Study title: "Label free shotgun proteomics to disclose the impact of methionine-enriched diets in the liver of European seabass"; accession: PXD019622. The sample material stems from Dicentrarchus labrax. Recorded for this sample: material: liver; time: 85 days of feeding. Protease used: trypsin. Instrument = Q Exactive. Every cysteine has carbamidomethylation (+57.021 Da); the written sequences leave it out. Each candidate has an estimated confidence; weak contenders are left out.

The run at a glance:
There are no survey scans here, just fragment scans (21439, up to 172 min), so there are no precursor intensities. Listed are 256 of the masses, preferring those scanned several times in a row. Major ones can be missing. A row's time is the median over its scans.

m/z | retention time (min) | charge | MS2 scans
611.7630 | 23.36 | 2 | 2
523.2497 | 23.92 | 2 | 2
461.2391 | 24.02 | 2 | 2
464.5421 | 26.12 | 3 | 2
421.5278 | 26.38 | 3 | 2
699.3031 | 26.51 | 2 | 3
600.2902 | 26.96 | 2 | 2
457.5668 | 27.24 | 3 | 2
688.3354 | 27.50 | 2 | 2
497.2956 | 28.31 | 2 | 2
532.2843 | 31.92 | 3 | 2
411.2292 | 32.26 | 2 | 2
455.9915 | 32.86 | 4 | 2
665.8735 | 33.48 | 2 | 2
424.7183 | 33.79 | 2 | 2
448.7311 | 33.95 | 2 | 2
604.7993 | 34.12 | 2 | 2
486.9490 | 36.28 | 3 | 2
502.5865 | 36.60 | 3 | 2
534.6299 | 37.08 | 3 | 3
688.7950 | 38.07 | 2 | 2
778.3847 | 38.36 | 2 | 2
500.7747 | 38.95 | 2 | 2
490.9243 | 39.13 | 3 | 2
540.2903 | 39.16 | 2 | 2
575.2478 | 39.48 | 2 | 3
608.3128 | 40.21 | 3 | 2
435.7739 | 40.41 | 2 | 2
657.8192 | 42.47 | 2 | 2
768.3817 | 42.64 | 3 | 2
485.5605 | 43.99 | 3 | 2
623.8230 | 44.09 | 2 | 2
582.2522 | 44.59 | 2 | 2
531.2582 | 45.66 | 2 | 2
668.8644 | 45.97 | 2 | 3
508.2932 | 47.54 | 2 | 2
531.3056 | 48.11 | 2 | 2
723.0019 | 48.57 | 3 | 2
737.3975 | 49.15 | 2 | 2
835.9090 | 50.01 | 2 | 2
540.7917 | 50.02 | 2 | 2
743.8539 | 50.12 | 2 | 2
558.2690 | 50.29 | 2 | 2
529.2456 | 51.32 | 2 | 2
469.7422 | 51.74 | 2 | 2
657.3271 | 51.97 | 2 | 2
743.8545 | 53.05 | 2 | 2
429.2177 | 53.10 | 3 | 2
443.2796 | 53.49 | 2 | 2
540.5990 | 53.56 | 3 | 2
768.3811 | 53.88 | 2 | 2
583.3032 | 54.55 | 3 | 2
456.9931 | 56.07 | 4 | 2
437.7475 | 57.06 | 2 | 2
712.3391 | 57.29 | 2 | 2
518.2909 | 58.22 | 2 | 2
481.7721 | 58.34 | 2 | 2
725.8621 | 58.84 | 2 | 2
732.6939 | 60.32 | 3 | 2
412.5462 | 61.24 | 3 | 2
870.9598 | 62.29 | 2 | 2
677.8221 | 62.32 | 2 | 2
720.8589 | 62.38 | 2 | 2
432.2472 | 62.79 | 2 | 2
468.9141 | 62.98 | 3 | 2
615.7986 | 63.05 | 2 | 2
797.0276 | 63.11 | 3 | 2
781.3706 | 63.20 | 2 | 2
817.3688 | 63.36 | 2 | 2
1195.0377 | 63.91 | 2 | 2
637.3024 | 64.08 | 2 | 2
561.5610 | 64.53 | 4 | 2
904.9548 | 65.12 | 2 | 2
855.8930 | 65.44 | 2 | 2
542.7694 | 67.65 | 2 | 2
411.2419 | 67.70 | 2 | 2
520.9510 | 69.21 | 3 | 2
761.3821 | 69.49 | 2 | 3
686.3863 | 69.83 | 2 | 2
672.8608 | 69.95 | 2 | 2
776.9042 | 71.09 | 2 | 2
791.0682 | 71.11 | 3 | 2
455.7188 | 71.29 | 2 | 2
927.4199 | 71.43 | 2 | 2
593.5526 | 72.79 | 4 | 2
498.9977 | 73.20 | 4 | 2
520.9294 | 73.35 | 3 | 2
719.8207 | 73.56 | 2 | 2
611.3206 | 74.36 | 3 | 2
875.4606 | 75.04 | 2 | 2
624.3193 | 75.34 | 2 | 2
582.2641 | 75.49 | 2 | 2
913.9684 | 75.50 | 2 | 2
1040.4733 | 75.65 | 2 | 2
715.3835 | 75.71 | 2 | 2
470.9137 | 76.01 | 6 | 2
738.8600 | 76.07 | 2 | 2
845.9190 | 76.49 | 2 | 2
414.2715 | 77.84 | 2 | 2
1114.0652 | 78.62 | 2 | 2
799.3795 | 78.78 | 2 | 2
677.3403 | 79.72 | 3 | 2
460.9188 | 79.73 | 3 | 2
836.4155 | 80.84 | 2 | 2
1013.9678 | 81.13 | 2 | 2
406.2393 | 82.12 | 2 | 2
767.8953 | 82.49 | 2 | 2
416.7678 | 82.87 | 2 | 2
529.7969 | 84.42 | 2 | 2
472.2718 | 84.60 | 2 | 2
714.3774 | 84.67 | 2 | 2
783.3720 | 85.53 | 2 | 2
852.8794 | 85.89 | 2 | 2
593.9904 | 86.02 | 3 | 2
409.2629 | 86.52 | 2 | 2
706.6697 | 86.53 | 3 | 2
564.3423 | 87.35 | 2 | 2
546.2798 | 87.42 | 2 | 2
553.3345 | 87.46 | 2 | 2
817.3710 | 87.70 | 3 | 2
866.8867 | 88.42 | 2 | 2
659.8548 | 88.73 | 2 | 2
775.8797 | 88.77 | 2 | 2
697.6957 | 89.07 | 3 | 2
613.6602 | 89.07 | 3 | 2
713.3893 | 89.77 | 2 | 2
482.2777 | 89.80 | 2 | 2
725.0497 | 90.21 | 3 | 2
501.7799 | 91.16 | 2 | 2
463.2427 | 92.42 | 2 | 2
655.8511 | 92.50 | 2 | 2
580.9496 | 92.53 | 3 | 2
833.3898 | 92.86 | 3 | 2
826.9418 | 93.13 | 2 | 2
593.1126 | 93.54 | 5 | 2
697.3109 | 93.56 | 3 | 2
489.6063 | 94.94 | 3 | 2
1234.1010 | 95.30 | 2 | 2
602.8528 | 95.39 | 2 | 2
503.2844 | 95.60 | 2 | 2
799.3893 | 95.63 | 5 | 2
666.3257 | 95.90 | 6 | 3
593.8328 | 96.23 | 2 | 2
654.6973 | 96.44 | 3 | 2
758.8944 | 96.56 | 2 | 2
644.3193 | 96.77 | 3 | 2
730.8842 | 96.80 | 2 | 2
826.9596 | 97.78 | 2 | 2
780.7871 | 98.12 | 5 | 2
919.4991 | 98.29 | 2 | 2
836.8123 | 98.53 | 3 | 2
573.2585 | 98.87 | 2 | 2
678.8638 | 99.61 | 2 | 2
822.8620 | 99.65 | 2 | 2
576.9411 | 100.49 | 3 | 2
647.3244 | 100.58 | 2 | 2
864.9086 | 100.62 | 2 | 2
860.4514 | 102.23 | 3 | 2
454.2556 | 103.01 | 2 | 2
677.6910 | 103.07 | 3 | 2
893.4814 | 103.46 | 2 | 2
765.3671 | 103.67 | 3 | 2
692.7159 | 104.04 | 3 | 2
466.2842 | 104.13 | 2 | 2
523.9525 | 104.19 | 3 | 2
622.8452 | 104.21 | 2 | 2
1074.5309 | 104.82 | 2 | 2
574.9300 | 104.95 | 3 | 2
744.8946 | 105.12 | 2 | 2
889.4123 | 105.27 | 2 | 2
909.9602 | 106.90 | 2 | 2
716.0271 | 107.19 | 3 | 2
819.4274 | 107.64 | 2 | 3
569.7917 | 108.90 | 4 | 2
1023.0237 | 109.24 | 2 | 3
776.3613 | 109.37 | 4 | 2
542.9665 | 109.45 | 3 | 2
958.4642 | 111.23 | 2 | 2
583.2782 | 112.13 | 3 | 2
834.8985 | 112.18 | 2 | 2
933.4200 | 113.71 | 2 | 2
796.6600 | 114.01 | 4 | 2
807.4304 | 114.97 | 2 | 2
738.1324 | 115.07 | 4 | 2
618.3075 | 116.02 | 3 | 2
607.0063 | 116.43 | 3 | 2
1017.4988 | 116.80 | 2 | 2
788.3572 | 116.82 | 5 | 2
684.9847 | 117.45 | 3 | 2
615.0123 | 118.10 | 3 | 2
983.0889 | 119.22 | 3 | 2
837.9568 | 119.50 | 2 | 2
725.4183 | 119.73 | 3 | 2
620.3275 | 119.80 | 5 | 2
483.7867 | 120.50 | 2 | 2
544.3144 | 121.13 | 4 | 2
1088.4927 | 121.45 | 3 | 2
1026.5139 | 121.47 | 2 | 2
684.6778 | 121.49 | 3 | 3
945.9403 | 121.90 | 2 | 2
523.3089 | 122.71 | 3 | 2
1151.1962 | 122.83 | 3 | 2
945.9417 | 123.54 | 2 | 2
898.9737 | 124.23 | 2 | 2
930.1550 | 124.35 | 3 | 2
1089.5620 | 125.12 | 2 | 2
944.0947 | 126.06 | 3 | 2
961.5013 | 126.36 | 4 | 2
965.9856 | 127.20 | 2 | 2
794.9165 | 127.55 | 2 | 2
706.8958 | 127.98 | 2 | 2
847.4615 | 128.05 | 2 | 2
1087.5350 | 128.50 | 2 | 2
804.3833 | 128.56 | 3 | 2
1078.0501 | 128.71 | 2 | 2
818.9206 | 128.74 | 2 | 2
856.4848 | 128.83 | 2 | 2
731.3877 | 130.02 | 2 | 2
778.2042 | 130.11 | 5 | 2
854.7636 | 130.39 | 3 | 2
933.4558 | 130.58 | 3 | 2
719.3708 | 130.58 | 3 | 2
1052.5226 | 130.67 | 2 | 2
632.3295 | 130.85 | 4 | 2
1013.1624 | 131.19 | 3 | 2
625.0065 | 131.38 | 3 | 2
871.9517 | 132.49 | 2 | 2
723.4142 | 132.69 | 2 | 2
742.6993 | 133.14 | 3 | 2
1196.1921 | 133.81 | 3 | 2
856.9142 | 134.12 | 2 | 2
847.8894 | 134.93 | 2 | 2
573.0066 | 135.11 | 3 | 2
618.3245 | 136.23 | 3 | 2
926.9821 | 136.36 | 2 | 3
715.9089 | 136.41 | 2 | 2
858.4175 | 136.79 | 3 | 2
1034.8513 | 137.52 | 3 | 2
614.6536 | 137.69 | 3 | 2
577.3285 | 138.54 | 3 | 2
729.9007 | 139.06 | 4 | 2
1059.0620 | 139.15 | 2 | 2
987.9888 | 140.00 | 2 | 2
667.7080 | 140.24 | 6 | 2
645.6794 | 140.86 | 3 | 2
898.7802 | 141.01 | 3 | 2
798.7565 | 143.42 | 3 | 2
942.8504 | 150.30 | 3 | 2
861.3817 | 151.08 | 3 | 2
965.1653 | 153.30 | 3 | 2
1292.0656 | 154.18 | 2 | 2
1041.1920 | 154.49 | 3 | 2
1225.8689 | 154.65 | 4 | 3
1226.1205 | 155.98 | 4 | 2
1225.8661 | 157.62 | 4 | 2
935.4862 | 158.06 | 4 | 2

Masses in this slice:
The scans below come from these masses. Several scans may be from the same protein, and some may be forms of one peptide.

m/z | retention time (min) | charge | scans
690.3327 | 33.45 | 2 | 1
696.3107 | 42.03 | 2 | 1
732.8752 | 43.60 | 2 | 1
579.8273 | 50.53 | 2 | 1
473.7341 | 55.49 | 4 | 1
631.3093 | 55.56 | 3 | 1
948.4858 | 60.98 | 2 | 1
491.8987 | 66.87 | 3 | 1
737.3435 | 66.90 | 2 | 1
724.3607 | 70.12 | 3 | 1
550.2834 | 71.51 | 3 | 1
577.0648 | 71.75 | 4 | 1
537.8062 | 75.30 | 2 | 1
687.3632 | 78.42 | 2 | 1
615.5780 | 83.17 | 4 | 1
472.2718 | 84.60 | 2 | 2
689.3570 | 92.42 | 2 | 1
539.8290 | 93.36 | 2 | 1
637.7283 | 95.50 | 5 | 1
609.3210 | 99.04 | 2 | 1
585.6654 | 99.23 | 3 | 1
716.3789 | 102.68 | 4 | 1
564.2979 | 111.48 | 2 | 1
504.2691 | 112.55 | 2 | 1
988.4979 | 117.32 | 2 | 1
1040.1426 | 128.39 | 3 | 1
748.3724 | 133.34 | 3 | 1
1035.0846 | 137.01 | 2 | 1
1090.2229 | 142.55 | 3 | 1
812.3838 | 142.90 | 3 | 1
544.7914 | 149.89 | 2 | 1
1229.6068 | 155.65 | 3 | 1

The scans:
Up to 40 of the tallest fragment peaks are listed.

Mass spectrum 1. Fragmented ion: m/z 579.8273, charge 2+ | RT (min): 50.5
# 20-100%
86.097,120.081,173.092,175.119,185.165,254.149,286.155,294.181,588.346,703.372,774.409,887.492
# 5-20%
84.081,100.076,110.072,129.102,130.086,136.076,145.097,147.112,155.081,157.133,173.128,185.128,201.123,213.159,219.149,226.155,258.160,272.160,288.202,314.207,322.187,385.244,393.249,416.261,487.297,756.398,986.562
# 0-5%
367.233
Explained peaks: 86.097 [L/I immonium], 145.097 [a(2)], 155.081 [b(2)-H2O], 157.133 [internal-LA-CO], 173.092 [b(2)], 173.128 [internal-TV-CO], 175.119 [y(1)], 185.128 [internal-LA], 185.165 [internal-VL-CO], 201.123 [internal-TV], 213.159 [internal-VL], 254.149 [b(3)-H2O], 272.160 [b(3)], 288.202 [y(2)], 314.207 [internal-TVL], 367.233 [b(4)-H2O], 385.244 [b(4)], 416.261 [y(3)], 487.297 [y(4)], 588.346 [y(5)], 703.372 [y(6)], 756.398 [y(7)-H2O], 774.409 [y(7)], 887.492 [y(8)], 986.562 [y(9)]
Interpretation: ATVLADTAQIR
Conf.: very strong, 99%

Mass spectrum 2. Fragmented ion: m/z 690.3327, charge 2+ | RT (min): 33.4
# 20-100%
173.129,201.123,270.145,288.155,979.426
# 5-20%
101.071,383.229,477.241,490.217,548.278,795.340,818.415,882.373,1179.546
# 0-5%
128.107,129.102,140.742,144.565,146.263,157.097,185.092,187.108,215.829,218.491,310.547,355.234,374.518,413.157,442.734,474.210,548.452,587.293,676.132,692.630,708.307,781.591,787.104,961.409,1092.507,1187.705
Explained peaks: 157.097 [internal-PS-CO], 173.129 [a(2)], 185.092 [internal-PS], 187.108 [internal-VS], 201.123 [b(2)], 270.145 [b(3)-H2O], 288.155 [b(3)], 383.229 [b(4)-H2O], 477.241 [y(5)], 490.217 [y(10)(2+)], 548.278 [y(6)], 708.307 [y(7)], 795.340 [y(8)], 882.373 [y(9)], 961.409 [y(10)-H2O], 979.426 [y(10)], 1092.507 [y(11)], 1179.546 [y(12)]
Interpretation: TVSLPSSCAGSGTR
Conf.: very strong, 99%

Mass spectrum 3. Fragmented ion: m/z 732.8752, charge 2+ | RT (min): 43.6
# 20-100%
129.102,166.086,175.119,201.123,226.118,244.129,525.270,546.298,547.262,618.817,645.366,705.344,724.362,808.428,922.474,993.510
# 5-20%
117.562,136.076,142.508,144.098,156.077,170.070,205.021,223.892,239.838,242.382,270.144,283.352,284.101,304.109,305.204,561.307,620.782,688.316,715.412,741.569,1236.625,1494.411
Explained peaks: 136.076 [Y immonium], 175.119 [y(1)], 201.123 [a(2)], 244.129 [internal-DK], 525.270 [b(5)-H2O], 546.298 [y(5)], 561.307 [y(10)(2+)], 618.817 [y(11)(2+)], 645.366 [y(6)], 724.362 [precursor-NH3(2+)], 808.428 [y(7)], 922.474 [y(8)], 993.510 [y(9)], 1236.625 [y(11)]
Interpretation: DIDKANYVSNGLR
Conf.: very strong, 99%

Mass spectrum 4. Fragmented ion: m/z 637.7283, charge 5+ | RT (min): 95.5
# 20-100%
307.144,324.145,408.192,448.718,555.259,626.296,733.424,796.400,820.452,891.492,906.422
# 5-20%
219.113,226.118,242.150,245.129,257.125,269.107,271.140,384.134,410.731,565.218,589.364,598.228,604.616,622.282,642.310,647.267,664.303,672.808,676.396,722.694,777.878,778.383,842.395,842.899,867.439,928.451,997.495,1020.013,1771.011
Explained peaks: 269.107 [b(2)], 384.134 [b(3)], 410.731 [y(8)(2+)], 448.718 [b(8)(2+)], 589.364 [y(5)], 598.228 [b(5)], 604.616 [b(17)(3+)], 642.310 [b(18)(3+)], 676.396 [y(6)], 722.694 [b(20)(3+)], 733.424 [y(7)], 820.452 [y(8)], 891.492 [y(9)], 906.422 [b(17)(2+)]
Interpretation: HMDVDKVAFTGSTEVGHLIQQASGSSNLKK
Conf.: strong, 90%

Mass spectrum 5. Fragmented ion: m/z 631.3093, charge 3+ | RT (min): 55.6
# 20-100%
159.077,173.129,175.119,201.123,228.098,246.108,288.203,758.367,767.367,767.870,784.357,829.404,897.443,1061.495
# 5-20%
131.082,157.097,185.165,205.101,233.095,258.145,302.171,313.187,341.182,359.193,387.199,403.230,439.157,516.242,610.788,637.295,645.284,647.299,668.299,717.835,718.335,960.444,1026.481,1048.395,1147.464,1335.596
Explained peaks: 131.082 [a(2)], 159.077 [b(2)], 173.129 [internal-SI-CO], 175.119 [y(1)], 201.123 [internal-SI], 228.098 [b(3)-H2O], 246.108 [b(3)], 258.145 [internal-GSI], 288.203 [y(2)], 341.182 [b(4)-H2O], 359.193 [b(4)], 403.230 [y(3)], 439.157 [internal-DGHE], 610.788 [y(10)(2+)], 647.299 [y(5)], 668.299 [y(11)(2+)], 717.835 [y(12)(2+)], 718.335 [y(12)(2+)+i], 758.367 [y(13)-H2O(2+)], 767.367 [y(13)(2+)], 767.870 [y(13)(2+)+i], 784.357 [y(6)], 897.443 [y(7)], 1026.481 [y(8)], 1335.596 [y(11)]
Interpretation: TGSIVVDGHELHEDDLR
Conf.: very strong, 99%

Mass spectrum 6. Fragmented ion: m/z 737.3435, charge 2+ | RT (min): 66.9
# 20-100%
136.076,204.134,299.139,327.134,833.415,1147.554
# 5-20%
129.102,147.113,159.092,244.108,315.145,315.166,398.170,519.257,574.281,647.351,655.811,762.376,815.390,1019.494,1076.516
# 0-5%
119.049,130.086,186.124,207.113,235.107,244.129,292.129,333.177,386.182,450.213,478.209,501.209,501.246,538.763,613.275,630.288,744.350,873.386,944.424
Explained peaks: 129.102 [y(1)-H2O], 130.086 [y(1)-NH3], 136.076 [Y immonium], 147.113 [y(1)], 159.092 [W immonium], 186.124 [y(2)-H2O], 204.134 [y(2)], 207.113 [internal-YA-CO], 235.107 [internal-YA], 244.108 [internal-GW], 244.129 [internal-DK], 292.129 [internal-YAG], 299.139 [a(2)], 315.145 [internal-AGW], 315.166 [y(3)-H2O], 327.134 [b(2)], 333.177 [y(3)], 386.182 [internal-AGWA], 398.170 [b(3)], 478.209 [internal-YAGW], 501.246 [y(4)-H2O], 519.257 [y(4)], 538.763 [y(9)(2+)], 574.281 [y(10)(2+)], 647.351 [y(5)], 655.811 [y(11)(2+)], 762.376 [y(6)], 833.415 [y(7)], 1019.494 [y(8)], 1076.516 [y(9)], 1147.554 [y(10)]
Interpretation: YYAGWADKWEGK
Conf.: very strong, 99%

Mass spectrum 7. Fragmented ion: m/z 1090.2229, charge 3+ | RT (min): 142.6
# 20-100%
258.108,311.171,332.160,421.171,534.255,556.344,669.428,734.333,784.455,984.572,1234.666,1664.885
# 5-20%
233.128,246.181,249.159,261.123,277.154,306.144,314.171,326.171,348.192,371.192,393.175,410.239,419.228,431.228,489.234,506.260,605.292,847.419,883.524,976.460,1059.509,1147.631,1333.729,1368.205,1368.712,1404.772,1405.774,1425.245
Explained peaks: 233.128 [internal-PY-CO], 246.181 [y(2)], 249.159 [internal-YL-CO], 258.108 [b(3)], 261.123 [internal-PY], 277.154 [internal-YL], 306.144 [internal-AAY], 311.171 [internal-PNV], 314.171 [internal-LAE], 326.171 [internal-DLP], 332.160 [internal-PYA], 348.192 [internal-AYL], 393.175 [a(4)], 410.239 [internal-PNVV], 419.228 [internal-AAYL], 421.171 [b(4)], 431.228 [internal-PYAV], 506.260 [a(5)], 534.255 [b(5)], 556.344 [y(5)], 605.292 [b(6)], 669.428 [y(6)], 734.333 [b(7)], 784.455 [y(7)], 847.419 [b(8)], 883.524 [y(8)], 976.460 [b(9)], 984.572 [y(9)], 1147.631 [y(10)], 1234.666 [y(11)], 1333.729 [y(12)], 1368.205 [y(25)(2+)], 1368.712 [y(25)(2+)+i], 1404.772 [y(13)], 1405.774 [y(13)+i], 1664.885 [y(15)]
Interpretation: DAAYLAELETLDNGKPYAVSYTVDLPNVVK
Conf.: very strong, 99%

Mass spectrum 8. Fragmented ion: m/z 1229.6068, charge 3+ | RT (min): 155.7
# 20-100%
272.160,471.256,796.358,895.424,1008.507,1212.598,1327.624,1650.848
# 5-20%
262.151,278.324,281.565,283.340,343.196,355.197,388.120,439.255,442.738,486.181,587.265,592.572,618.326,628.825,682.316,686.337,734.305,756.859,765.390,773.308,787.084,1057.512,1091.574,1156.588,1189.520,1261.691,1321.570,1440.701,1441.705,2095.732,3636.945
Explained peaks: 262.151 [y(2)], 272.160 [b(3)], 343.196 [b(4)], 439.255 [internal-PLLD], 471.256 [b(5)], 587.265 [internal-PQMMV], 682.316 [y(5)], 686.337 [internal-PQMMVV], 796.358 [y(6)], 895.424 [y(7)], 1008.507 [y(8)], 1057.512 [b(10)], 1156.588 [b(11)], 1212.598 [y(10)], 1327.624 [y(11)], 1440.701 [y(12)], 1441.705 [y(12)+i], 1650.848 [y(14)]
Interpretation: SALAQPQMMVVSDTAEMFVPLLDGFLVNYQESR
Conf.: strong, 90%

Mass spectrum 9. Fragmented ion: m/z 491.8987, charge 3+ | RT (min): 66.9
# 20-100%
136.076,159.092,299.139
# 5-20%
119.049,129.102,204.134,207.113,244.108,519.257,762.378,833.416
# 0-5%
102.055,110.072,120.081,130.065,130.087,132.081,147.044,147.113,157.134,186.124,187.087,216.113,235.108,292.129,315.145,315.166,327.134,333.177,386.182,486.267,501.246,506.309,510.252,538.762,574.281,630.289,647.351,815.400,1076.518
The same neutral mass as scan 6, at another charge and at about the same time. Shared peaks include that scan's y(3), y(4), y(5), y(6), y(7), y(9), y(9)(2+) and y(10)(2+).
Explained peaks: 102.055 [E immonium], 129.102 [y(1)-H2O], 130.087 [y(1)-NH3], 136.076 [Y immonium], 147.113 [y(1)], 159.092 [W immonium], 186.124 [y(2)-H2O], 204.134 [y(2)], 207.113 [internal-YA-CO], 216.113 [internal-GW-CO], 235.108 [internal-YA], 244.108 [internal-GW], 292.129 [internal-YAG], 299.139 [a(2)], 315.145 [internal-AGW], 315.166 [y(3)-H2O], 327.134 [b(2)], 333.177 [y(3)], 386.182 [internal-AGWA], 501.246 [y(4)-H2O], 510.252 [y(8)(2+)], 519.257 [y(4)], 538.762 [y(9)(2+)], 574.281 [y(10)(2+)], 647.351 [y(5)], 762.378 [y(6)], 815.400 [y(7)-H2O], 833.416 [y(7)], 1076.518 [y(9)]
Interpretation: YYAGWADKWEGK
Conf.: very strong, 99%

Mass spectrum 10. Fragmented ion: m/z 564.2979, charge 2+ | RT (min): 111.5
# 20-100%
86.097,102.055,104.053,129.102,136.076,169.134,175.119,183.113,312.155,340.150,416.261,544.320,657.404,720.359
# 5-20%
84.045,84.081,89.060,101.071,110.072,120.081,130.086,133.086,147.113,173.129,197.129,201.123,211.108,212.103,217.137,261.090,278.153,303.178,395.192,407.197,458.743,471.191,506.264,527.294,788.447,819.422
Explained peaks: 84.045 [a(1)], 86.097 [L/I immonium], 101.071 [Q immonium], 102.055 [E immonium], 104.053 [M immonium], 175.119 [y(1)], 183.113 [a(2)], 211.108 [b(2)], 261.090 [internal-EM], 303.178 [y(2)], 312.155 [a(3)], 340.150 [b(3)], 416.261 [y(3)], 471.191 [b(4)], 527.294 [y(4)-NH3], 544.320 [y(4)], 657.404 [y(5)], 788.447 [y(6)]
Interpretation: (-17.03)-QVEMLQLQR
Conf.: very strong, 99%

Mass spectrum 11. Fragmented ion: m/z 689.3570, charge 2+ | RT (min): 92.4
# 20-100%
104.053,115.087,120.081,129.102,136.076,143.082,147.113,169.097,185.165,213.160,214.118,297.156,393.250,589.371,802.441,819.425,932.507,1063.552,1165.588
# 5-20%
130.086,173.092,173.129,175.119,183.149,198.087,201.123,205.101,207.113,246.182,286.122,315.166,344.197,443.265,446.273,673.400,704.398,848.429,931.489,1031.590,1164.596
Explained peaks: 104.053 [M immonium], 115.087 [a(2)], 120.081 [F immonium], 129.102 [y(1)-H2O], 130.086 [y(1)-NH3], 143.082 [b(2)], 147.113 [y(1)], 173.092 [internal-AT], 214.118 [b(3)], 246.182 [y(2)], 297.156 [b(4)-H2O], 315.166 [b(4)], 344.197 [internal-PVF], 393.250 [y(3)], 443.265 [internal-PVFV], 589.371 [y(5)], 704.398 [y(6)], 819.425 [y(7)], 932.507 [y(8)], 1063.552 [y(9)], 1164.596 [y(10)]
Interpretation: AAATMLDDPVFVK
Conf.: very strong, 99%

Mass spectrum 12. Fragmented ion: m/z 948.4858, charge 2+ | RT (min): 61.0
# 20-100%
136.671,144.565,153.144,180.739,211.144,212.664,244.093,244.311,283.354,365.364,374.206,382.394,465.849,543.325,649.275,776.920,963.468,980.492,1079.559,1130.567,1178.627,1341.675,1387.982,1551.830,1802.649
Explained peaks: 211.144 [internal-PL], 244.093 [b(2)], 374.206 [internal-PLY], 543.325 [y(5)], 963.468 [y(9)-NH3], 980.492 [y(9)], 1079.559 [y(10)], 1178.627 [y(11)], 1551.830 [y(14)]
Interpretation: NETPLYVVNHGETGPIR
Conf.: strong, 90%

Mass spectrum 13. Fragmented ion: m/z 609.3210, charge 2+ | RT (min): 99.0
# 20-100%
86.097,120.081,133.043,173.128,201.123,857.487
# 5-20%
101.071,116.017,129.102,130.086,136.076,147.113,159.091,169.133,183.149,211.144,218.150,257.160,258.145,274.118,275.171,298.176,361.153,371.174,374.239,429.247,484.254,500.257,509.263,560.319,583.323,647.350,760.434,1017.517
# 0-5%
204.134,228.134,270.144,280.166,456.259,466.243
Explained peaks: 86.097 [L/I immonium], 101.071 [Q immonium], 129.102 [y(1)-H2O], 130.086 [y(1)-NH3], 133.043 [C(cam) immonium], 147.113 [y(1)], 159.091 [W immonium], 173.128 [a(2)], 183.149 [internal-PL-CO], 201.123 [b(2)], 211.144 [internal-PL], 228.134 [internal-VQ], 257.160 [y(2)-H2O], 258.145 [y(2)-NH3], 274.118 [internal-SW], 275.171 [y(2)], 280.166 [internal-PLS-H2O], 298.176 [internal-PLS], 361.153 [b(3)], 371.174 [internal-LCP], 374.239 [y(3)], 429.247 [y(7)(2+)], 484.254 [internal-PLSW], 500.257 [y(8)-H2O(2+)], 509.263 [y(8)(2+)], 560.319 [y(4)], 583.323 [internal-PLSWV], 647.350 [y(5)], 760.434 [y(6)], 857.487 [y(7)], 1017.517 [y(8)]
Interpretation: SLCPLSWVQK
Conf.: very strong, 99%

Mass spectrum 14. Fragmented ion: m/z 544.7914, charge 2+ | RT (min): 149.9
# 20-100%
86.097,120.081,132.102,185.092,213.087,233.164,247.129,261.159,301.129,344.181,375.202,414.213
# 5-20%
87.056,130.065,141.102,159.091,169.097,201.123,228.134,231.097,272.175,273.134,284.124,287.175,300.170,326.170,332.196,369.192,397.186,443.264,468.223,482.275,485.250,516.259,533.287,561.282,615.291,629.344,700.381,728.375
Explained peaks: 86.097 [L/I immonium], 87.056 [N immonium], 120.081 [F immonium], 132.102 [y(1)], 141.102 [internal-AP-CO], 159.091 [W immonium], 169.097 [internal-AP], 185.092 [internal-PD-CO], 213.087 [internal-PD], 228.134 [internal-LN], 233.164 [a(2)], 247.129 [y(2)], 261.159 [b(2)], 272.175 [internal-WL-CO], 273.134 [internal-NW-CO], 284.124 [internal-APD], 300.170 [internal-WL], 301.129 [internal-NW], 326.170 [y(3)-H2O], 344.181 [y(3)], 375.202 [b(3)], 414.213 [internal-LNW], 485.250 [internal-NWLA], 533.287 [a(4)], 561.282 [b(4)], 728.375 [b(6)-NH3]
Interpretation: FLNWLAPDL
Conf.: very strong, 99%

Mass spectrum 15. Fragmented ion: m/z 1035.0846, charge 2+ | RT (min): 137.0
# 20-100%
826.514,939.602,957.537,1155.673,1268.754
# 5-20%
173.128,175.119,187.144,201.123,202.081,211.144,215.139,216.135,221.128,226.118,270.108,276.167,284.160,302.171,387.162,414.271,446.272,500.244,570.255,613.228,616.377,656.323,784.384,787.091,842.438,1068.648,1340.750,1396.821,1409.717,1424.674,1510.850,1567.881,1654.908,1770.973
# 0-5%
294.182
Explained peaks: 173.128 [internal-LS-CO], 175.119 [y(1)], 187.144 [a(2)], 201.123 [internal-LS], 211.144 [internal-LP], 215.139 [b(2)], 284.160 [b(3)-H2O], 302.171 [b(3)], 387.162 [internal-SGNQ], 446.272 [y(4)], 616.377 [y(6)], 656.323 [b(7)-NH3], 784.384 [b(8)-NH3], 826.514 [y(8)], 939.602 [y(9)], 1068.648 [y(10)], 1155.673 [y(11)], 1268.754 [y(12)], 1396.821 [y(13)], 1510.850 [y(14)], 1567.881 [y(15)], 1654.908 [y(16)]
Interpretation: TLSLSGNQISELPLGLGTLR
Conf.: very strong, 99%

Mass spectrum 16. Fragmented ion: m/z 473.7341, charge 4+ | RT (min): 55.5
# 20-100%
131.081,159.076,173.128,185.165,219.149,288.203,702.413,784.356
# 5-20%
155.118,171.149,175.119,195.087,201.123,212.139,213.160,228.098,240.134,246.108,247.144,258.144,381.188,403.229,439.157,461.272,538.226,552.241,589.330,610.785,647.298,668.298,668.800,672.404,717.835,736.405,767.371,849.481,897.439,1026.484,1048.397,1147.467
Same neutral mass as scan 5, at another charge and at about the same time. Recurring here: scan 5's y(5), y(6), y(7), y(8), y(10)(2+), y(11)(2+), y(12)(2+) and y(13)(2+).
Explained peaks: 131.081 [a(2)], 159.076 [b(2)], 173.128 [internal-SI-CO], 175.119 [y(1)], 185.165 [internal-IV-CO], 195.087 [internal-GH], 201.123 [internal-SI], 213.160 [internal-IV], 228.098 [b(3)-H2O], 240.134 [internal-GSI-H2O], 246.108 [b(3)], 258.144 [internal-GSI], 288.203 [y(2)], 403.229 [y(3)], 439.157 [internal-DGHE], 610.785 [y(10)(2+)], 647.298 [y(5)], 668.298 [y(11)(2+)], 668.800 [y(11)(2+)+i], 717.835 [y(12)(2+)], 767.371 [y(13)(2+)], 784.356 [y(6)], 897.439 [y(7)], 1026.484 [y(8)]
Interpretation: TGSIVVDGHELHEDDLR
Conf.: very strong, 99%

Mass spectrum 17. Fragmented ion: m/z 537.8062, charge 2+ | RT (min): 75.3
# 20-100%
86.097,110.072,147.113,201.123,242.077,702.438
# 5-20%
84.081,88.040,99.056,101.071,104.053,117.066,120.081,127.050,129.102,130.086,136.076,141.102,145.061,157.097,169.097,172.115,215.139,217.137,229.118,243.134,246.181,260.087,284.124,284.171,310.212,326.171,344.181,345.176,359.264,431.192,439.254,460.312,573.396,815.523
Explained peaks: 84.081 [K-NH3 immonium], 86.097 [L/I immonium], 88.040 [D immonium], 117.066 [a(2)], 127.050 [b(2)-H2O], 129.102 [y(1)-H2O], 130.086 [y(1)-NH3], 145.061 [b(2)], 147.113 [y(1)], 201.123 [internal-DL-CO], 215.139 [internal-LT], 229.118 [internal-DL], 242.077 [b(3)-H2O], 243.134 [internal-LE], 246.181 [y(2)], 260.087 [b(3)], 326.171 [internal-ELT-H2O], 344.181 [internal-ELT], 359.264 [y(3)], 460.312 [y(4)], 573.396 [y(5)], 702.438 [y(6)], 815.523 [y(7)]
Interpretation: GSDLELTIVK
Conf.: very strong, 99%

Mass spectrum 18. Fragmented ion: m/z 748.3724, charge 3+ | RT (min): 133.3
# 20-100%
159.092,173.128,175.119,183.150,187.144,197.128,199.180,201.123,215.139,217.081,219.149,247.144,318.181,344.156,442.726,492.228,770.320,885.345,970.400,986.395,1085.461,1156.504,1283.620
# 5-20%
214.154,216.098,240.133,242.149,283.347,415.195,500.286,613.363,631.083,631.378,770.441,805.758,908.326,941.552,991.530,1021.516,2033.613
Explained peaks: 173.128 [internal-LS-CO], 187.144 [internal-IT-CO], 197.128 [internal-IT-H2O], 201.123 [internal-LS], 215.139 [internal-IT], 216.098 [internal-TN], 217.081 [internal-TD], 219.149 [a(2)], 247.144 [b(2)], 318.181 [b(3)], 344.156 [internal-TNQ], 415.195 [internal-TNQA], 492.228 [y(4)], 500.286 [b(5)-H2O], 631.378 [b(6)], 770.320 [y(6)], 885.345 [y(7)], 941.552 [b(9)-H2O], 986.395 [y(8)], 1085.461 [y(9)], 1156.504 [y(10)]
Interpretation: VFALSLITNQAVTDYDSEEK
Conf.: strong, 90%

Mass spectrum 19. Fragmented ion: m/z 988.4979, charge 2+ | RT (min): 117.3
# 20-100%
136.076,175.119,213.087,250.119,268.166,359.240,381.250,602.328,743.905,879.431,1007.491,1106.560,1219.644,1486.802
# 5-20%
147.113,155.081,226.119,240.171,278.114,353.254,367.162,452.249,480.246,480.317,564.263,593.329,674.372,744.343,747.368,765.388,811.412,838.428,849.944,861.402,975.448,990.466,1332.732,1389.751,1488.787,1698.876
Explained peaks: 136.076 [Y immonium], 155.081 [internal-PG], 175.119 [y(1)], 213.087 [internal-PD], 250.119 [a(2)], 268.166 [internal-PGL], 278.114 [b(2)], 359.240 [y(3)], 367.162 [internal-PDPG], 381.250 [internal-PGLI], 480.246 [internal-PDPGL], 480.317 [internal-PGLIV], 593.329 [internal-PDPGLI], 602.328 [y(6)], 743.905 [y(14)(2+)], 765.388 [y(7)], 849.944 [y(16)(2+)], 879.431 [y(8)], 990.466 [y(9)-NH3], 1007.491 [y(9)], 1106.560 [y(10)], 1219.644 [y(11)], 1332.732 [y(12)], 1389.751 [y(13)], 1486.802 [y(14)], 1698.876 [y(16)]
Interpretation: NYPDPGLIVQNYGADALR
Conf.: very strong, 99%

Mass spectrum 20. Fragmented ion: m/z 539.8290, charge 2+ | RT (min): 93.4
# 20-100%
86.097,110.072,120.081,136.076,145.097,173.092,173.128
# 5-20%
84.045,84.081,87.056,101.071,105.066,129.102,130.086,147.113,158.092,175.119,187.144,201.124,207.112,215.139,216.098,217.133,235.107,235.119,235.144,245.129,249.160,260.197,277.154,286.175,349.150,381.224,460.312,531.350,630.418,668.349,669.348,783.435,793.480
Explained peaks: 84.081 [K-NH3 immonium], 86.097 [L/I immonium], 129.102 [y(1)-H2O], 130.086 [y(1)-NH3], 136.076 [Y immonium], 145.097 [a(2)], 147.113 [y(1)], 173.092 [b(2)], 173.128 [internal-SL-CO], 201.124 [internal-SL], 249.160 [internal-LY-CO], 260.197 [y(2)], 277.154 [internal-LY], 286.175 [b(3)], 460.312 [y(4)], 531.350 [y(5)], 630.418 [y(6)], 793.480 [y(7)]
Interpretation: TALYVASLIK
Conf.: very strong, 99%

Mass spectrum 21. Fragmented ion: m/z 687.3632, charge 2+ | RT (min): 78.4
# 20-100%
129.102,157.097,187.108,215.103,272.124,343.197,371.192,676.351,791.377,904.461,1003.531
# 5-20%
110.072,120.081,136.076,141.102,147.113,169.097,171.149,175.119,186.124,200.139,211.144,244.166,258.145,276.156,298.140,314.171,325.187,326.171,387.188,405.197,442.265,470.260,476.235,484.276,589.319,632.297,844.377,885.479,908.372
Explained peaks: nothing assigned
Interpretation: not identified

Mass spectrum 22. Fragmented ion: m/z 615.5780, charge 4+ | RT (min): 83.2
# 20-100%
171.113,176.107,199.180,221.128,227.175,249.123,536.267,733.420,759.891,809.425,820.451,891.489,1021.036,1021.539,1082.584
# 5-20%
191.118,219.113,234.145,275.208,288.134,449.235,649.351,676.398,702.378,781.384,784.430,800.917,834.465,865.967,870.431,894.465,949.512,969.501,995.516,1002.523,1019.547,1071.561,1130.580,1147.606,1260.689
Relative to scan 4, this peptide measures about 725.32 Da lighter. Recurring here: scan 4's y(6), y(7), y(8) and y(9).
Explained peaks: 171.113 [b(2)], 275.208 [y(2)], 676.398 [y(6)], 733.420 [y(7)], 784.430 [y(15)(2+)], 820.451 [y(8)], 891.489 [y(9)], 1002.523 [y(10)-NH3], 1019.547 [y(10)], 1021.036 [y(20)(2+)], 1021.539 [y(20)(2+)+i], 1071.561 [y(21)(2+)], 1130.580 [y(11)-NH3], 1147.606 [y(11)], 1260.689 [y(12)]
Interpretation: VAFTGSTEVGHLIQQASGSSNLKK
Conf.: very strong, 99%

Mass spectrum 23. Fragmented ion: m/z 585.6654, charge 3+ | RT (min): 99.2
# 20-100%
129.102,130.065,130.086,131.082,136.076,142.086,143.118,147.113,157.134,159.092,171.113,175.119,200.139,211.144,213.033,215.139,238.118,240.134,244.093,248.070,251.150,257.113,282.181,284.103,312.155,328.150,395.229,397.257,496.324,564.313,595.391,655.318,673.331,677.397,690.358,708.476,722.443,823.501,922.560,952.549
Explained peaks: 129.102 [y(1)-H2O], 130.086 [y(1)-NH3], 136.076 [Y immonium], 147.113 [y(1)], 397.257 [y(3)], 496.324 [y(4)], 595.391 [y(5)], 673.331 [b(6)-NH3], 690.358 [b(6)], 708.476 [y(6)], 823.501 [y(7)], 952.549 [y(8)]
Interpretation: KNIYGNIEDLVVHIK
Conf.: very strong, 99%

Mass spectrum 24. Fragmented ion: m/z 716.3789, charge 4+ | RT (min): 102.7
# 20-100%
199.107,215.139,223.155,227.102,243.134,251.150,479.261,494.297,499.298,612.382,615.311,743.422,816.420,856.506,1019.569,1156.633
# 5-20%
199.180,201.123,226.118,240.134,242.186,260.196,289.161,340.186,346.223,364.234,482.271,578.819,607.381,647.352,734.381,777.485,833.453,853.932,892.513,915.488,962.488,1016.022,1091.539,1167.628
Explained peaks: 201.123 [internal-SI], 223.155 [a(2)], 226.118 [internal-PQ], 240.134 [b(4)(2+)], 251.150 [b(2)], 346.223 [b(3)-H2O], 364.234 [b(3)], 479.261 [b(4)], 482.271 [y(4)-NH3], 499.298 [y(4)], 578.819 [y(9)(2+)], 612.382 [y(5)], 615.311 [b(17)(3+)], 647.352 [b(6)], 734.381 [b(7)], 743.422 [y(6)], 833.453 [b(8)], 853.932 [b(16)(2+)], 856.506 [y(7)], 962.488 [b(9)], 1019.569 [y(8)], 1091.539 [b(10)], 1156.633 [y(9)]
Interpretation: HLIDPASVEEKDATSIHYLMLPQVR
Conf.: very strong, 99%

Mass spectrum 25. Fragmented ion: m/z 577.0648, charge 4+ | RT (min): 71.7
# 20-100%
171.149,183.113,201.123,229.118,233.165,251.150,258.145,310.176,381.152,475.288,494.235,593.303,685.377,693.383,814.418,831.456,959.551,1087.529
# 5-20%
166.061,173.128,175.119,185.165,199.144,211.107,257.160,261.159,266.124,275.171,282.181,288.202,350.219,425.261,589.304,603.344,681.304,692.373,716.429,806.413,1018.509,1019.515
Explained peaks: 201.123 [a(2)], 211.107 [b(2)-H2O], 229.118 [b(2)], 257.160 [y(2)-H2O], 258.145 [y(2)-NH3], 275.171 [y(2)], 310.176 [b(3)-H2O], 350.219 [internal-VIH], 381.152 [internal-HQD], 475.288 [y(4)], 494.235 [internal-IHQD], 589.304 [y(15)(3+)], 603.344 [y(5)], 693.383 [y(12)(2+)], 716.429 [y(6)], 806.413 [y(14)-NH3(2+)], 831.456 [y(7)], 959.551 [y(8)]
Interpretation: EVVVIHQDPESLKDIQSLQK
Conf.: strong, 90%
Probable co-eluting peptide: YIGGCCGFEPYHIR (3+, m/z 576.93): 175.119 [y(1)], 288.202 [y(2)], 425.261 [y(3)], 685.377 [y(5)], 814.418 [y(6)], 1018.509 [y(8)]

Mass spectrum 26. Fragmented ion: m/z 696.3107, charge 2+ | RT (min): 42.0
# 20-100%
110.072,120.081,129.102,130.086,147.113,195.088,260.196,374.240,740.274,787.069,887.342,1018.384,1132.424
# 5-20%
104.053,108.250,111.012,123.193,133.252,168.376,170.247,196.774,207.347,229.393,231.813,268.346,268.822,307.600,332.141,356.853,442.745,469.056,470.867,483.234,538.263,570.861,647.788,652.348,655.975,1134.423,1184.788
Explained peaks: 104.053 [M immonium], 110.072 [H immonium], 120.081 [F immonium], 129.102 [y(1)-H2O], 130.086 [y(1)-NH3], 147.113 [y(1)], 195.088 [b(2)], 260.196 [y(2)], 374.240 [y(3)], 652.348 [y(5)], 740.274 [b(7)], 887.342 [b(8)], 1018.384 [b(9)], 1132.424 [b(10)]
Interpretation: HGENCAAFMNIK
Conf.: very strong, 99%

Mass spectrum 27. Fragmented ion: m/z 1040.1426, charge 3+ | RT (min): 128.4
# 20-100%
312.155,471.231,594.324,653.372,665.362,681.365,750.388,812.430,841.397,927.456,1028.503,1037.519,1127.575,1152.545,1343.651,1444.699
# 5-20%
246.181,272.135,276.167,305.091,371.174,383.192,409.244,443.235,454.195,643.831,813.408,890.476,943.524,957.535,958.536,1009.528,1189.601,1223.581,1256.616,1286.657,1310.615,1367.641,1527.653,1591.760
Explained peaks: 246.181 [y(2)], 272.135 [b(2)], 305.091 [internal-SGC], 312.155 [internal-PVD], 371.174 [internal-PIC], 383.192 [internal-PVDA], 409.244 [y(3)], 443.235 [a(4)], 471.231 [b(4)], 594.324 [y(5)], 653.372 [a(6)], 665.362 [y(6)], 681.365 [b(6)], 812.430 [y(7)], 813.408 [a(7)], 841.397 [b(7)], 927.456 [y(8)], 1009.528 [a(9)], 1028.503 [y(9)], 1037.519 [b(9)], 1127.575 [y(10)], 1152.545 [b(10)], 1223.581 [b(11)], 1256.616 [y(11)], 1310.615 [b(12)], 1343.651 [y(12)], 1367.641 [b(13)], 1444.699 [y(13)], 1527.653 [b(14)], 1591.760 [y(14)]
Interpretation: RDQAPICPVDASGCFTSEVTDFAGQYVK
Conf.: very strong, 99%

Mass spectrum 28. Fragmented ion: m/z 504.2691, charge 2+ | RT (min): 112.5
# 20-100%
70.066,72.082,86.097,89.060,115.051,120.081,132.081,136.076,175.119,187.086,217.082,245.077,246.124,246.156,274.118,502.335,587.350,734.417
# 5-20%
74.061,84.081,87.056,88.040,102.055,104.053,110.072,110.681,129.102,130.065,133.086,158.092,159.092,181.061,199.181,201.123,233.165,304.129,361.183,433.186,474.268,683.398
Explained peaks: 86.097 [L/I immonium], 88.040 [D immonium], 120.081 [F immonium], 158.092 [y(1)-NH3], 159.092 [W immonium], 175.119 [y(1)], 246.124 [a(2)], 246.156 [y(2)], 274.118 [b(2)], 361.183 [y(3)], 474.268 [y(4)], 587.350 [y(5)], 734.417 [y(6)]
Interpretation: SWFLIDAR
Conf.: very strong, 99%

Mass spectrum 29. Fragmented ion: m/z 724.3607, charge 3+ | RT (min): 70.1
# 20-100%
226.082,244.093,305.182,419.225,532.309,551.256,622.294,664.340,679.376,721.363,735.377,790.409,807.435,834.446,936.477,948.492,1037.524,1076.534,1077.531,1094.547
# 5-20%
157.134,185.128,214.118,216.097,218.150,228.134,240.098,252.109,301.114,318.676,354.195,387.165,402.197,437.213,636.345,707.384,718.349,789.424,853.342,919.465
Explained peaks: 157.134 [internal-IA-CO], 185.128 [internal-IA], 214.118 [internal-VN], 216.097 [internal-NE-CO], 218.150 [y(2)], 226.082 [internal-NE-H2O], 228.134 [internal-NI], 244.093 [internal-NE], 252.109 [internal-HN], 301.114 [internal-NEG], 305.182 [y(3)], 402.197 [y(4)-NH3], 419.225 [y(4)], 437.213 [b(4)], 532.309 [y(5)], 551.256 [b(5)], 636.345 [a(6)], 664.340 [b(6)], 679.376 [y(6)], 707.384 [a(7)], 735.377 [b(7)], 789.424 [y(7)-H2O], 790.409 [y(7)-NH3], 807.435 [y(7)], 834.446 [b(8)], 936.477 [y(8)], 948.492 [b(9)], 1037.524 [y(9)], 1076.534 [y(10)-H2O], 1077.531 [b(10)], 1094.547 [y(10)]
Interpretation: LGEHNIAVNEGTEQFINSAK
Conf.: very strong, 99%

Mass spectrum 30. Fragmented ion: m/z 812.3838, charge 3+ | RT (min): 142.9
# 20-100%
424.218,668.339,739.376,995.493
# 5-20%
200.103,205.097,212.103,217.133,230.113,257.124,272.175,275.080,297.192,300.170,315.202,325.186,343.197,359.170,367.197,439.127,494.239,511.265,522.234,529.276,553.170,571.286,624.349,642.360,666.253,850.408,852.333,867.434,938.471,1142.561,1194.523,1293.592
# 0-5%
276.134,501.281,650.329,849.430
Explained peaks: 200.103 [internal-AQ], 205.097 [internal-FG], 212.103 [b(3)-H2O], 230.113 [b(3)], 257.124 [internal-GAQ], 272.175 [internal-IW-CO], 275.080 [internal-NC], 276.134 [internal-FGA], 300.170 [internal-IW], 315.202 [a(4)], 325.186 [b(4)-H2O], 343.197 [b(4)], 359.170 [internal-PFGG], 367.197 [y(3)], 424.218 [y(4)], 439.127 [internal-CYD], 501.281 [a(5)], 511.265 [b(5)-H2O], 522.234 [internal-PFGGY], 529.276 [b(5)], 553.170 [internal-NCYD], 571.286 [y(5)], 624.349 [b(6)-H2O], 642.360 [b(6)], 668.339 [y(6)], 739.376 [y(7)], 850.408 [y(8)-NH3], 867.434 [y(8)], 938.471 [y(9)], 995.493 [y(10)], 1142.561 [y(11)], 1194.523 [b(10)], 1293.592 [b(11)]
Interpretation: AGTIWINCYDVFGAQAPFGGYK
Conf.: strong, 90%

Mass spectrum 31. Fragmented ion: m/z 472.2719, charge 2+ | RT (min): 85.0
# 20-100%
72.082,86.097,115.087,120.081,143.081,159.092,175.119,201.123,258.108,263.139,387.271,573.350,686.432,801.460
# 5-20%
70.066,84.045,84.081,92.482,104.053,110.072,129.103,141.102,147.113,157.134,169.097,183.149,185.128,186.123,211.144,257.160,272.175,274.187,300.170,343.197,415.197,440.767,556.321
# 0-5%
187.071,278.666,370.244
Explained peaks: 72.082 [V immonium], 86.097 [L/I immonium], 115.087 [a(2)], 143.081 [b(2)], 159.092 [W immonium], 175.119 [y(1)], 187.071 [internal-AD], 257.160 [y(2)-NH3], 258.108 [b(3)], 272.175 [internal-IW-CO], 274.187 [y(2)], 278.666 [y(4)-NH3(2+)], 300.170 [internal-IW], 370.244 [y(3)-NH3], 387.271 [y(3)], 415.197 [internal-DIW], 556.321 [y(4)-NH3], 573.350 [y(4)], 686.432 [y(5)], 801.460 [y(6)]
Interpretation: AADIWLVR
Conf.: very strong, 99%

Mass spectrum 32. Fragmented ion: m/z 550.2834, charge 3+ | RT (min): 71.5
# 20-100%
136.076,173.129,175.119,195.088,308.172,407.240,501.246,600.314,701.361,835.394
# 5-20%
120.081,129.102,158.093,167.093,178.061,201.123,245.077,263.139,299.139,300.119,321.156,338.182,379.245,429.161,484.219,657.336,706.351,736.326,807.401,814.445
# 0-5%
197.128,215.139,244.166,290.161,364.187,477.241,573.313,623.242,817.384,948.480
Explained peaks: 136.076 [Y immonium], 158.093 [y(1)-NH3], 167.093 [a(2)], 173.129 [internal-TV-CO], 175.119 [y(1)], 195.088 [b(2)], 197.128 [internal-VP], 201.123 [internal-TV], 215.139 [internal-IT], 245.077 [internal-DE], 263.139 [internal-VY], 290.161 [b(3)-H2O], 300.119 [internal-PSD], 308.172 [b(3)], 321.156 [y(2)-NH3], 338.182 [y(2)], 364.187 [internal-TVY], 379.245 [a(4)], 407.240 [b(4)], 429.161 [internal-PSDE], 484.219 [y(3)-NH3], 501.246 [y(3)], 573.313 [b(6)-H2O], 600.314 [y(4)], 701.361 [y(5)], 706.351 [b(7)], 807.401 [a(8)], 814.445 [y(6)], 817.384 [b(8)-H2O], 835.394 [b(8)], 948.480 [b(9)]
Interpretation: GHLVPSDEITVYYR
Conf.: very strong, 99%

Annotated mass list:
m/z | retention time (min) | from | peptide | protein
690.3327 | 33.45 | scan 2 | TVSLPSSCAGSGTR | trypsin (A0A8C4F9G2)
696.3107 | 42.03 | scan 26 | HGENCAAFMNIK | C-type lectin domain-containing protein (A0A8C4EP26)
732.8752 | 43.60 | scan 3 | DIDKANYVSNGLR | aldehyde dehydrogenase (NAD(+)) (A0A8C4I7D7)
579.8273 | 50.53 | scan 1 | ATVLADTAQIR | C-type lectin domain-containing protein (A0A8C4EP26)
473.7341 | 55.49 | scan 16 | TGSIVVDGHELHEDDLR | iars1
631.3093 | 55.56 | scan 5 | TGSIVVDGHELHEDDLR | iars1
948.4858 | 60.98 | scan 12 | NETPLYVVNHGETGPIR | sec24d
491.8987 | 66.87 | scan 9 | YYAGWADKWEGK | aldehyde dehydrogenase (NAD(+)) (A0A8C4I7D7)
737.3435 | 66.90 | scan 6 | YYAGWADKWEGK | aldehyde dehydrogenase (NAD(+)) (A0A8C4I7D7)
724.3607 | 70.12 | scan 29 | LGEHNIAVNEGTEQFINSAK | trypsin (A0A8C4F9G2)
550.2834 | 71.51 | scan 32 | GHLVPSDEITVYYR | iars1
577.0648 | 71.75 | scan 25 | EVVVIHQDPESLKDIQSLQK | a variant or close relative of iars1
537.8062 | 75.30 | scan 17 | GSDLELTIVK | iars1
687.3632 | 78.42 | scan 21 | not assigned | -
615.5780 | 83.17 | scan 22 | VAFTGSTEVGHLIQQASGSSNLKK | aldehyde dehydrogenase (NAD(+)) (A0A8C4I7D7)
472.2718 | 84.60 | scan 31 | AADIWLVR | UDP-glucuronosyltransferase (A0A8P4KNN2)
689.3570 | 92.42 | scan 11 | AAATMLDDPVFVK | UDP-glucuronosyltransferase (A0A8P4KNN2)
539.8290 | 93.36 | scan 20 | TALYVASLIK | aldehyde dehydrogenase (NAD(+)) (A0A8C4I7D7)
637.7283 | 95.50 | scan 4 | HMDVDKVAFTGSTEVGHLIQQASGSSNLKK | aldehyde dehydrogenase (NAD(+)) (A0A8C4I7D7)
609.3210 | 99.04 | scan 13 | SLCPLSWVQK | CX6B1
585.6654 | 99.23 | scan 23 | KNIYGNIEDLVVHIK | agps
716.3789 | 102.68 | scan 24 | HLIDPASVEEKDATSIHYLMLPQVR | iars1
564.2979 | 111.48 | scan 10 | (-17.03)-QVEMLQLQR | C-type lectin domain-containing protein (A0A8C4EP26)
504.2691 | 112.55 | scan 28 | SWFLIDAR | mrpl13
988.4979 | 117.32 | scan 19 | NYPDPGLIVQNYGADALR | iars1
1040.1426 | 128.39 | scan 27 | RDQAPICPVDASGCFTSEVTDFAGQYVK | iars1
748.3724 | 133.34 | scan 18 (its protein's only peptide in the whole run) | VFALSLITNQAVTDYDSEEK | Purine nucleoside phosphorylase (A0A8C4HG48) (rests on one peptide)
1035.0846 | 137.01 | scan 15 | TLSLSGNQISELPLGLGTLR | lrrc57
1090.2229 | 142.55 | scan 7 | DAAYLAELETLDNGKPYAVSYTVDLPNVVK | aldehyde dehydrogenase (NAD(+)) (A0A8C4I7D7)
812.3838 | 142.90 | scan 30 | AGTIWINCYDVFGAQAPFGGYK | aldehyde dehydrogenase (NAD(+)) (A0A8C4I7D7)
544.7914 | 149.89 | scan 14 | FLNWLAPDL | Mitochondrial carnitine/acylcarnitine carrier protein (A0A8C4ERX5)
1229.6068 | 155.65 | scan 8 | SALAQPQMMVVSDTAEMFVPLLDGFLVNYQESR | sec24d

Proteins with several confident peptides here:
- Scans 1, 10 and 26: 3 peptides of C-type lectin domain-containing protein (A0A8C4EP26). These scans cover residues 98-117 and 233-244 of its 268 residues.
- Scans 2 and 29: 2 peptides of trypsin (LOC127366573, A0A8C4F9G2). These scans cover residues 74-93 and 126-139 of its 247 residues.
- Scans 3, 4, 6, 7, 9, 20, 22 and 30: 7 peptides of aldehyde dehydrogenase (NAD(+)) (LOC127367446, A0A8C4I7D7). These scans cover residues 152-181, 185-196, 254-263, 289-318 and 489-523 of its 554 residues.
- Scans 5, 16, 17, 19, 24, 25, 27 and 32: 7 peptides of Isoleucine--tRNA ligase, cytoplasmic (iars1, A0A8C4EP23) or of its close relatives.
- Scans 8 and 12: 2 peptides of SEC24 homolog D, COPII coat complex component (sec24d, A0A8C4I6M0). These scans cover residues 378-394 and 533-565 of its 1064 residues.
- Scans 11 and 31: 2 peptides of UDP-glucuronosyltransferase (A0A8P4KNN2). These scans cover residues 127-139 and 251-258 of its 512 residues.